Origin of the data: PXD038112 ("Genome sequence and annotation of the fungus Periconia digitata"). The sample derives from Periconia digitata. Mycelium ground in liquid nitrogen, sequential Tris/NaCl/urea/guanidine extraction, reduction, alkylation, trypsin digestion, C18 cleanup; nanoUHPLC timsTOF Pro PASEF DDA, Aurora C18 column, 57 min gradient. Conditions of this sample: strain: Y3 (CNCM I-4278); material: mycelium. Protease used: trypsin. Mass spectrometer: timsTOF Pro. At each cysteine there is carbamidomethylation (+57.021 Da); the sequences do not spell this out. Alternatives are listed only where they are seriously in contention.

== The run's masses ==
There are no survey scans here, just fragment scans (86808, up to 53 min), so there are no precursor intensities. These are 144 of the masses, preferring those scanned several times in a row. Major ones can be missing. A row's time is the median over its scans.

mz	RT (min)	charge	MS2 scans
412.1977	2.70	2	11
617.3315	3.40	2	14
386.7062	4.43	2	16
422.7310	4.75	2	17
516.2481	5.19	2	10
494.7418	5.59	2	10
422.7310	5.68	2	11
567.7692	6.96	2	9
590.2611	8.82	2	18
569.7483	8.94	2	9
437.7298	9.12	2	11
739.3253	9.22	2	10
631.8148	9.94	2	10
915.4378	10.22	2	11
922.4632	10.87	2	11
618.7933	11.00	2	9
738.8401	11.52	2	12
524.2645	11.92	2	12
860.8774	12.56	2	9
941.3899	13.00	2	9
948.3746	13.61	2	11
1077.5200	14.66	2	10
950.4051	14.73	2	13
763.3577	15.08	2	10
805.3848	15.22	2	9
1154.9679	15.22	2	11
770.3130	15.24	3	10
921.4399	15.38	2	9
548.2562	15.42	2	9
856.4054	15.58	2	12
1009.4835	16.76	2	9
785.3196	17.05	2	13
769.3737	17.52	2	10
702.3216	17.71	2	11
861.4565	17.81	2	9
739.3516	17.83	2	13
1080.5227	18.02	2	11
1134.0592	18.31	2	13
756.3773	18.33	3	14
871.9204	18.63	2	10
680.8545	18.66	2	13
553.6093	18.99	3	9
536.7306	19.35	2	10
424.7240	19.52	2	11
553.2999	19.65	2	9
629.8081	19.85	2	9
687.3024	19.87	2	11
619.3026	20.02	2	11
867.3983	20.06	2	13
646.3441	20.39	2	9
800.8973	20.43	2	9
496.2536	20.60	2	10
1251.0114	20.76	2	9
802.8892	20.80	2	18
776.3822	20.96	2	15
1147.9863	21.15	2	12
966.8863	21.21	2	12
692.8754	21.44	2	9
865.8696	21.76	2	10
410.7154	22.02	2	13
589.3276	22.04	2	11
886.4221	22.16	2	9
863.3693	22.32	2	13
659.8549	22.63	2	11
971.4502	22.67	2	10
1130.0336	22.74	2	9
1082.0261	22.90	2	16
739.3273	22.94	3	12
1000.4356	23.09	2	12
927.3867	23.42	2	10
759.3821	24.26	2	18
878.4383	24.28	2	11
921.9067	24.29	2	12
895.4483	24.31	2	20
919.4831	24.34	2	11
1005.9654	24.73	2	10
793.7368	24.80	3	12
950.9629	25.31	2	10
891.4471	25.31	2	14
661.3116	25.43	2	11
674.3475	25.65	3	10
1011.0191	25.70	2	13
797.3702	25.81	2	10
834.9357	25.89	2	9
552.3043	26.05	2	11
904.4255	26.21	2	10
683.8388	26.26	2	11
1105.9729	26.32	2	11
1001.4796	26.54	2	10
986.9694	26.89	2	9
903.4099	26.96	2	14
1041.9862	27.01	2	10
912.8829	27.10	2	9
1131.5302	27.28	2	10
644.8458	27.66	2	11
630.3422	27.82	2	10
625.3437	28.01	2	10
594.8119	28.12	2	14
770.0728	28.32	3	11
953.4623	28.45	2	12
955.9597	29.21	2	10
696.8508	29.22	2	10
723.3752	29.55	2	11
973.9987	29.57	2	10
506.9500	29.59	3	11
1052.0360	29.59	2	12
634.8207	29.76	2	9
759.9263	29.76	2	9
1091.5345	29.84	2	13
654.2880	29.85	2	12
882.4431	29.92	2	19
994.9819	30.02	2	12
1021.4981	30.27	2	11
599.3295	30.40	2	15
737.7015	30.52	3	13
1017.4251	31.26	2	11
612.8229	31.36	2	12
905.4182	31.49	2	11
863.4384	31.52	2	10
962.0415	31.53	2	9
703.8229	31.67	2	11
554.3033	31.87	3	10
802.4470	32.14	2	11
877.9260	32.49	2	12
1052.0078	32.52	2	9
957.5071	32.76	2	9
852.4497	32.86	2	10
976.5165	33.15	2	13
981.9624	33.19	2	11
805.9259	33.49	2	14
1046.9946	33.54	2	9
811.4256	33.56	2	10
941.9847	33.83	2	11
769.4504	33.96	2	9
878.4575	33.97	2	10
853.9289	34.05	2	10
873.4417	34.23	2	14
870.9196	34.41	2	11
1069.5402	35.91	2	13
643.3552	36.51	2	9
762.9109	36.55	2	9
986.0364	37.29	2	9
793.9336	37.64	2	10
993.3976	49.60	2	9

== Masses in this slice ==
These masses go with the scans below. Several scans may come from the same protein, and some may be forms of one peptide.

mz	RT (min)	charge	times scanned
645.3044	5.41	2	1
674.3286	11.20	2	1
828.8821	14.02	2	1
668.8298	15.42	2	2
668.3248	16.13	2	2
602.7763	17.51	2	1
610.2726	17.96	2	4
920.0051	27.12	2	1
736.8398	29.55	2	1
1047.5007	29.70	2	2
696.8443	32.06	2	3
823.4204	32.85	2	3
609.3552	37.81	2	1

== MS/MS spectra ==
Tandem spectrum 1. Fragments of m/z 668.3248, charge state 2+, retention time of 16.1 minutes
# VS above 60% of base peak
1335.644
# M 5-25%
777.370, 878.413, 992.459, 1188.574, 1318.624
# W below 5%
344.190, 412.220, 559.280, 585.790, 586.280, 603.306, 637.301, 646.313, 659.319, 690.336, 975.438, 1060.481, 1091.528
Potential peptides:
  FPVNTSSPTETR, probability 99%
Ion assignments: b3 (344.19) | b5 (559.28) | y11-H2O(2+) (585.79) | y5-NH3 (586.28) | y5 (603.31) | b6 (646.31) | parent-H2O(2+) (659.32) | y6 (690.34) | y7 (777.37) | y8 (878.41) | y9-NH3 (975.44) | y9 (992.46) | b10 (1060.48) | y10 (1091.53) | y11 (1188.57) | parent (1335.64)

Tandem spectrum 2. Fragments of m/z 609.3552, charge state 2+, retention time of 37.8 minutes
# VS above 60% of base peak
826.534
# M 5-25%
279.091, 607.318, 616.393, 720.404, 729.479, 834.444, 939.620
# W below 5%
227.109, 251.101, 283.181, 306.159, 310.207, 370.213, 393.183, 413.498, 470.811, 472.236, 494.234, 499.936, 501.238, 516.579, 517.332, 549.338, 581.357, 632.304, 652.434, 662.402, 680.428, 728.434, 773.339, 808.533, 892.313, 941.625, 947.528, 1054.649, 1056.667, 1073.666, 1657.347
Potential peptides:
  YDIPIVASVLK, probability 99%
Ion assignments: a2 (251.10) | b2 (279.09) | y5 (517.33) | y6 (616.39) | y7 (729.48) | y8-H2O (808.53) | y8 (826.53) | y9 (939.62) | y10 (1054.65)

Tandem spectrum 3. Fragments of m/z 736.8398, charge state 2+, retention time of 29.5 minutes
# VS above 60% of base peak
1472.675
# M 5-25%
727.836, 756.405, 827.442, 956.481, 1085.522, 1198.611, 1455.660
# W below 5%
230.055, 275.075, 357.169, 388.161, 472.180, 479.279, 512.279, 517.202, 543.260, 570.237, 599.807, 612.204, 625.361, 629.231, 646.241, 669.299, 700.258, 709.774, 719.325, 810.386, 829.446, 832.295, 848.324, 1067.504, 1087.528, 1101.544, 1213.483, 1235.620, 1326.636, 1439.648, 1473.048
Potential peptides:
  CNLEEAMIDHLK, probability 99%
Ion assignments: b2 (275.08) | b3 (388.16) | y4 (512.28) | b4 (517.20) | y9(2+) (543.26) | y10(2+) (599.81) | y5 (625.36) | b5-NH3 (629.23) | b5 (646.24) | b6-NH3 (700.26) | parent-H2O(2+) (727.84) | y6 (756.41) | y7 (827.44) | b7 (848.32) | y8 (956.48) | y9-H2O (1067.50) | y9 (1085.52) | y10 (1198.61) | b10 (1213.48) | parent (1472.68)

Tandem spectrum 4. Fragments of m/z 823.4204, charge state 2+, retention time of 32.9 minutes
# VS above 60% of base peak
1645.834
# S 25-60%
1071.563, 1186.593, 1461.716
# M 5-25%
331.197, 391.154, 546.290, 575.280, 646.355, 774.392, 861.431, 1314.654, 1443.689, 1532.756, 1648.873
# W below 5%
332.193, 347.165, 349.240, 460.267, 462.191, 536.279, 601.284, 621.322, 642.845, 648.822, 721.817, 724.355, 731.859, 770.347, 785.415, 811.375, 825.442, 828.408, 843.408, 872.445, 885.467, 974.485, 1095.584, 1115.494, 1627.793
Potential peptides:
  LAFQDPLSEVSQSPK, probability 99%
Ion assignments: y3 (331.20) | b3 (332.19) | y10(2+) (536.28) | y5 (546.29) | b5 (575.28) | y12-H2O(2+) (648.82) | y7 (774.39) | b7 (785.42) | y8-H2O (843.41) | y8 (861.43) | b8 (872.45) | y10 (1071.56) | y11 (1186.59) | y12 (1314.65) | y13-H2O (1443.69) | y13 (1461.72) | y14 (1532.76) | parent (1645.83)

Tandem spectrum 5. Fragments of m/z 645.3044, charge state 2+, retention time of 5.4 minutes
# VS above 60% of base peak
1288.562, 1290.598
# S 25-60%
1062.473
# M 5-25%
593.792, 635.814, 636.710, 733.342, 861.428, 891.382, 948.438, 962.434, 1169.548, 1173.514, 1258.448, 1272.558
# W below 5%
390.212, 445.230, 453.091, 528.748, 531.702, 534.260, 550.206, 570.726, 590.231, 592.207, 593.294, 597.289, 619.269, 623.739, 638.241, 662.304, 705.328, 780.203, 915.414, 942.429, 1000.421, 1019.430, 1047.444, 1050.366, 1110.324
Potential peptides:
  VQNSQDDLQSR, probability 80%
Ion assignments: y3 (390.21) | y6 (733.34) | y8 (948.44) | y9 (1062.47) | y10-NH3 (1173.51)

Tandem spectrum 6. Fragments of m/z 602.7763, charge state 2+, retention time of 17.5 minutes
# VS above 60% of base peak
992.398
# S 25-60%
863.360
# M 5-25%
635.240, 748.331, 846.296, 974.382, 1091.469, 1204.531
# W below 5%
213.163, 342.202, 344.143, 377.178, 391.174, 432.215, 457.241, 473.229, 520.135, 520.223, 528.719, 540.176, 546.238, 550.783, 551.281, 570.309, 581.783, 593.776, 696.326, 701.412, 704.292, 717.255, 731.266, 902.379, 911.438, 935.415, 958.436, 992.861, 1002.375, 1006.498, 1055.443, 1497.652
Potential peptides:
  LVEDLDEEDK, probability 99%
Ion assignments: b2 (213.16) | b3 (342.20) | VED internal (344.14) | y4 (520.22) | y9(2+) (546.24) | b5 (570.31) | parent-H2O(2+) (593.78) | y5 (635.24) | y6 (748.33) | y7 (863.36) | y8-H2O (974.38) | y8 (992.40) | y9 (1091.47)

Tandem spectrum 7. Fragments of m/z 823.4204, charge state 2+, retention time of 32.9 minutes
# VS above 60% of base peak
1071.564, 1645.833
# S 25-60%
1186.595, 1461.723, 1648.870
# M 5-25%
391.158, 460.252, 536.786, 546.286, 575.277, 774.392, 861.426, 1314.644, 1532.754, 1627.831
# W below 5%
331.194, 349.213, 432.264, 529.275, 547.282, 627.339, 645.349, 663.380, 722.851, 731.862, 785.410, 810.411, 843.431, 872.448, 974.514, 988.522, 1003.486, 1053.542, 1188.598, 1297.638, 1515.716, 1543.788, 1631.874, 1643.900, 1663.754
The same precursor as scan 4 and at about the same time. Shared peaks include that scan's y5, y7, y8, y10, y11, y12, y13 and y14.
Potential peptides:
  LAFQDPLSEVSQSPK, probability 99%
Ion assignments: y3 (331.19) | FQD internal (391.16) | b4 (460.25) | y5 (546.29) | a5 (547.28) | b5 (575.28) | y6-H2O (627.34) | y6 (645.35) | y13-NH3(2+) (722.85) | y7 (774.39) | b7 (785.41) | y8-H2O (843.43) | y8 (861.43) | b8 (872.45) | y9 (974.51) | y10-H2O (1053.54) | y10 (1071.56) | y11 (1186.60) | b12-H2O (1297.64) | y12 (1314.64) | y13 (1461.72) | y14-NH3 (1515.72) | y14 (1532.75) | parent (1645.83)

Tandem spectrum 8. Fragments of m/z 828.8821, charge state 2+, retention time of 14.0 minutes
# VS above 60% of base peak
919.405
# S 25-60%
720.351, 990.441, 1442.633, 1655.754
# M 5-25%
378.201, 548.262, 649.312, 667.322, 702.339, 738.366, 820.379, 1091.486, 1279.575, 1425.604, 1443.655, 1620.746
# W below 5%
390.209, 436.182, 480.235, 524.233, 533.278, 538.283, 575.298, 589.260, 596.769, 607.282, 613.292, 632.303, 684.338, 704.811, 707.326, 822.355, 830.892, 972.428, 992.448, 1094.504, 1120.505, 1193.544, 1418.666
Potential peptides:
  TIYSTTAPDTSESQR, probability 99%
Ion assignments: b3 (378.20) | y3 (390.21) | b5-H2O (548.26) | y5-NH3 (589.26) | y11(2+) (596.77) | b6-H2O (649.31) | b6 (667.32) | y6 (707.33) | b7-H2O (720.35) | b7 (738.37) | parent-NH3(2+) (820.38) | y7 (822.36) | y8 (919.41) | y9-H2O (972.43) | y9 (990.44) | y10 (1091.49) | b11-H2O (1120.51) | y12 (1279.58) | y13-NH3 (1425.60) | y13 (1442.63)

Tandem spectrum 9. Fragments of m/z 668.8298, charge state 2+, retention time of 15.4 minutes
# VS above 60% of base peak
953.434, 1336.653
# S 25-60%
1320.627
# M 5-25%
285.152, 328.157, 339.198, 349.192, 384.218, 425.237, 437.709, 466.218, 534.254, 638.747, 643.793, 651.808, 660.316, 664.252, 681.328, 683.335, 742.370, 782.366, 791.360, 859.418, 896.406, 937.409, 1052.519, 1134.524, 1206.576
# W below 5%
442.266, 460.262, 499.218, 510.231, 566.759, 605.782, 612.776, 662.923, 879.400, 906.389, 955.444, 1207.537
Potential peptides:
  IGNVGNTFANSSR, probability 99%
Ion assignments: b3 (285.15) | GNVG internal (328.16) | b4 (384.22) | y5 (534.25) | parent-NH3(2+) (660.32) | y6 (681.33) | y7 (782.37) | y8 (896.41) | y9 (953.43)

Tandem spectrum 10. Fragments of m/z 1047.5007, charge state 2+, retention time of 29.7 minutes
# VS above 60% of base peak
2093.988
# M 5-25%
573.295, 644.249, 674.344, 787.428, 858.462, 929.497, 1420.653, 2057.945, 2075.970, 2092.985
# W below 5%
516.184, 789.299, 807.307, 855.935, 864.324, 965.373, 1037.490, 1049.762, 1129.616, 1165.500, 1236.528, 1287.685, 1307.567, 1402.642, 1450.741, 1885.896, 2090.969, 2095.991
Potential peptides:
  ADAEEQYGTSLAAITPATER, probability 99%
Ion assignments: b5 (516.18) | y5 (573.30) | b6 (644.25) | y6 (674.34) | y7 (787.43) | b7-H2O (789.30) | b7 (807.31) | y8 (858.46) | b8 (864.32) | y9 (929.50) | b9 (965.37) | y11 (1129.62) | b11 (1165.50) | b12 (1236.53) | y13 (1287.69) | b13 (1307.57) | b14-H2O (1402.64) | b14 (1420.65) | y14 (1450.74) | parent (2093.99)

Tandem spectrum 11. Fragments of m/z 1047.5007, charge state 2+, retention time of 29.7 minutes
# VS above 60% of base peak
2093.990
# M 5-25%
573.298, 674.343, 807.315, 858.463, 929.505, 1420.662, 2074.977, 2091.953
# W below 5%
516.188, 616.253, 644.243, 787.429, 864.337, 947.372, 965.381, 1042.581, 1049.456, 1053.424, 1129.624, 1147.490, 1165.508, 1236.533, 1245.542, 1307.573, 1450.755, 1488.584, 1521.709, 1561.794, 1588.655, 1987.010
Same precursor as scan 10 and at about the same time. Recurring here: that scan's b14, y5, y6, y7, y8, y9, y11 and y14.
Potential peptides:
  ADAEEQYGTSLAAITPATER, probability 99%
Ion assignments: b5 (516.19) | y5 (573.30) | a6 (616.25) | b6 (644.24) | y6 (674.34) | y7 (787.43) | b7 (807.32) | y8 (858.46) | b8 (864.34) | y9 (929.51) | b9-H2O (947.37) | b9 (965.38) | y10 (1042.58) | y11 (1129.62) | b11-H2O (1147.49) | b11 (1165.51) | b12 (1236.53) | b13 (1307.57) | b14 (1420.66) | y14 (1450.76) | b15 (1521.71) | y15-NH3 (1561.79) | parent (2093.99)

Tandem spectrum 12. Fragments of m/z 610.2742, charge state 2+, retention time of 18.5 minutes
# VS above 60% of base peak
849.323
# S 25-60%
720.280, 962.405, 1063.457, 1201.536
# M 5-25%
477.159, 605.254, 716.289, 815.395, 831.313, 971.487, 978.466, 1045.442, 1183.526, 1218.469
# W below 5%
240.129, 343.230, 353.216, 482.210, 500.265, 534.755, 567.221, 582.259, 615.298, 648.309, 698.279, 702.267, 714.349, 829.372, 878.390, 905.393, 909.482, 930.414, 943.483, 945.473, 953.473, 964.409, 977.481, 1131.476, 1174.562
Potential peptides:
  GVTLEDKPMDD, probability 99%
Ion assignments: b3-H2O (240.13) | b4-H2O (353.22) | y4 (477.16) | b5 (500.27) | b10-H2O(2+) (534.76) | y5 (605.25) | b6 (615.30) | y6-H2O (702.27) | y6 (720.28) | y7-H2O (831.31) | y7 (849.32) | a9 (943.48) | b9-H2O (953.47) | y8 (962.41) | b9 (971.49) | y9-H2O (1045.44) | y9 (1063.46)

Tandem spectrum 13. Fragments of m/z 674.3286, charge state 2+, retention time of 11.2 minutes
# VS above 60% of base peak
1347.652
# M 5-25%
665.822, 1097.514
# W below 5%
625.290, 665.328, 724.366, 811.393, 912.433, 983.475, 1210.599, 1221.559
Potential peptides:
  HLNATSVSYAER, probability 99%
Ion assignments: y5 (625.29) | parent-H2O(2+) (665.33) | parent-NH3(2+) (665.82) | y6 (724.37) | y7 (811.39) | y8 (912.43) | y9 (983.48) | y10 (1097.51) | y11 (1210.60) | parent (1347.65)

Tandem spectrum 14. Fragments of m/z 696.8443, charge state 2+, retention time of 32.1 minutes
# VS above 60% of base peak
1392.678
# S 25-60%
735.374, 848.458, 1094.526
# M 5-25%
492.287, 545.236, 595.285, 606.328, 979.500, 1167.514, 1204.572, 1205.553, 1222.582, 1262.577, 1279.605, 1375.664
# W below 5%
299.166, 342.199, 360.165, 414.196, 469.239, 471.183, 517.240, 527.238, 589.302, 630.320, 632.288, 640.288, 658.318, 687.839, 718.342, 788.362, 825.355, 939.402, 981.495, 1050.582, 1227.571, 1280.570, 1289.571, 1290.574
Potential peptides:
  IGQDMIENGFLR, probability 99%
Ion assignments: b3 (299.17) | b4 (414.20) | y4 (492.29) | a5 (517.24) | b5 (545.24) | y5-NH3 (589.30) | y5 (606.33) | a6 (630.32) | b6 (658.32) | parent-H2O(2+) (687.84) | y6-NH3 (718.34) | y6 (735.37) | y7 (848.46) | y8 (979.50) | y9 (1094.53) | y10-H2O (1204.57) | y10-NH3 (1205.55) | y10 (1222.58) | y11-NH3 (1262.58) | y11 (1279.61) | parent (1392.68)

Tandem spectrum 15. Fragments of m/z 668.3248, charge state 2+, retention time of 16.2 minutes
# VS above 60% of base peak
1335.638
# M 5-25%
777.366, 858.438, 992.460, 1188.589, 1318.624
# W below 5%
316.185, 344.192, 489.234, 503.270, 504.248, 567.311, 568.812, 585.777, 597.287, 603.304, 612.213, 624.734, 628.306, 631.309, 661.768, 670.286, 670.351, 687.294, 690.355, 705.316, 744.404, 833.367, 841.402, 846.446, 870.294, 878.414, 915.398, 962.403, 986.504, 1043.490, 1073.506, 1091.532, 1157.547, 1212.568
Same precursor as scan 1 and at about the same time. Shared peaks include scan 1's b3, y5, y7, y8, y9, y10 and y11.
Potential peptides:
  FPVNTSSPTETR, probability 99%
Ion assignments: b3 (344.19) | y4-NH3 (489.23) | y11-H2O(2+) (585.78) | y5 (603.30) | b6-H2O (628.31) | y6 (690.36) | y7 (777.37) | y8 (878.41) | y9 (992.46) | y10-H2O (1073.51) | y10 (1091.53) | y11 (1188.59) | parent (1335.64)

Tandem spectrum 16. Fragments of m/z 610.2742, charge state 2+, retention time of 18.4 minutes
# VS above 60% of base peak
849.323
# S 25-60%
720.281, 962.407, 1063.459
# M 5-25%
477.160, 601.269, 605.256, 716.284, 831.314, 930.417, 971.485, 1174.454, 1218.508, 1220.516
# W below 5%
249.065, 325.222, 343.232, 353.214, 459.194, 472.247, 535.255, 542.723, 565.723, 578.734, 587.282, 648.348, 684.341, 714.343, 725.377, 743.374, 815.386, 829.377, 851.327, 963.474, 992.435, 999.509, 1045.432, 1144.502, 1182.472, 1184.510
The same precursor as scan 12 and at about the same time. The peaks in common include scan 12's b9, y4, y5, y6, y7, y8 and y9.
Potential peptides:
  GVTLEDKPMDD, probability 99%
Ion assignments: b4-H2O (353.21) | y4 (477.16) | parent-H2O(2+) (601.27) | y5 (605.26) | y6 (720.28) | b7-H2O (725.38) | y7-H2O (831.31) | y7 (849.32) | y8 (962.41) | b9 (971.49) | y9 (1063.46) | y10-H2O (1144.50)

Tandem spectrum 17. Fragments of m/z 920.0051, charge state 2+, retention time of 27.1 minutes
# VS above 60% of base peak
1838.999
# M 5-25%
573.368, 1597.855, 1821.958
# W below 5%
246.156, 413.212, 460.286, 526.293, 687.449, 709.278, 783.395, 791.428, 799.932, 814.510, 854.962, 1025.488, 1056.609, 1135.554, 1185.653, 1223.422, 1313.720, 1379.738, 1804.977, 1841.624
Potential peptides:
  LQQGVQENQQILTIAR, probability 99%
Ion assignments: y2 (246.16) | QQGV internal (413.21) | y4 (460.29) | b5 (526.29) | y5 (573.37) | b7 (783.40) | y7 (814.51) | b9 (1025.49) | y9 (1056.61) | b10-H2O (1135.55) | y10 (1185.65) | y11 (1313.72) | y14 (1597.86) | parent (1839.00)

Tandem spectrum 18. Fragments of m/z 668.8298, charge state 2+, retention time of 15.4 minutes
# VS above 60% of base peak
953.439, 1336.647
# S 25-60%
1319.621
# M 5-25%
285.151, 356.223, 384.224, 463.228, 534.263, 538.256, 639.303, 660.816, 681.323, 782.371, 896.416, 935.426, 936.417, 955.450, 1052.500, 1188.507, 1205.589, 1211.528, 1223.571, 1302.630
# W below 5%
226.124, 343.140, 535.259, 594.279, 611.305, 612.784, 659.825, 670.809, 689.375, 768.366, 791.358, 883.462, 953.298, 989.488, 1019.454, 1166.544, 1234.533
The same precursor as scan 9 and at about the same time. The peaks in common include scan 9's b3, b4, y5, y6, y7, y8 and y9.
Potential peptides:
  IGNVGNTFANSSR, probability 99%
Ion assignments: b3 (285.15) | b4 (384.22) | y4 (463.23) | y5 (534.26) | b6-NH3 (538.26) | b7-NH3 (639.30) | parent-H2O(2+) (659.83) | y6 (681.32) | y7 (782.37) | y8 (896.42) | y9-H2O (935.43) | y9-NH3 (936.42) | y9 (953.44) | y10 (1052.50) | y11 (1166.54) | y12-H2O (1205.59) | y12 (1223.57) | parent (1336.65)

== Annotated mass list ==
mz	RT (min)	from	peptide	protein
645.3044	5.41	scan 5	VQNSQDDLQSR (uncertain)	Rho-GTPase-activating protein 8 (A0A9W4USM2), if the peptide is right
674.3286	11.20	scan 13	HLNATSVSYAER	Rho-GTPase-activating protein 8 (A0A9W4USM2)
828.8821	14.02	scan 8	TIYSTTAPDTSESQR	Rho-GTPase-activating protein 8 (A0A9W4USM2)
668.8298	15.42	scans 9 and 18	IGNVGNTFANSSR	Rho-GTPase-activating protein 8 (A0A9W4USM2)
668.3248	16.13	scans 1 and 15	FPVNTSSPTETR	Rho-GTPase-activating protein 8 (A0A9W4USM2)
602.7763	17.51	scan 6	LVEDLDEEDK	Rho-GTPase-activating protein 8 (A0A9W4USM2)
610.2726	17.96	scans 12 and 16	GVTLEDKPMDD	Rho-GTPase-activating protein 8 (A0A9W4USM2)
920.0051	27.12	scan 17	LQQGVQENQQILTIAR	Rho-GTPase-activating protein 8 (A0A9W4USM2)
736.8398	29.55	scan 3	CNLEEAMIDHLK	Rho-GTPase-activating protein 8 (A0A9W4USM2)
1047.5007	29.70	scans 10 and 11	ADAEEQYGTSLAAITPATER	Rho-GTPase-activating protein 8 (A0A9W4USM2)
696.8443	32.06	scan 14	IGQDMIENGFLR	Rho-GTPase-activating protein 8 (A0A9W4USM2)
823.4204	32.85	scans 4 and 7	LAFQDPLSEVSQSPK	Rho-GTPase-activating protein 8 (A0A9W4USM2)
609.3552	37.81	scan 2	YDIPIVASVLK	Rho-GTPase-activating protein 8 (A0A9W4USM2)

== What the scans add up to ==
- Scans 1, 2, 3, 4, 6, 7, 8, 9, 10, 11, 12, 13, 14, 15, 16, 17 and 18: 12 peptides of Rho-GTPase-activating protein 8 (PDIGIT_LOCUS14780, A0A9W4USM2). These scans cover residues 25-40, 43-62, 153-177, 248-271, 273-285, 374-385, 540-550, 571-585, 738-749 and 824-834 of its 834 residues. Scan 5 may belong here too.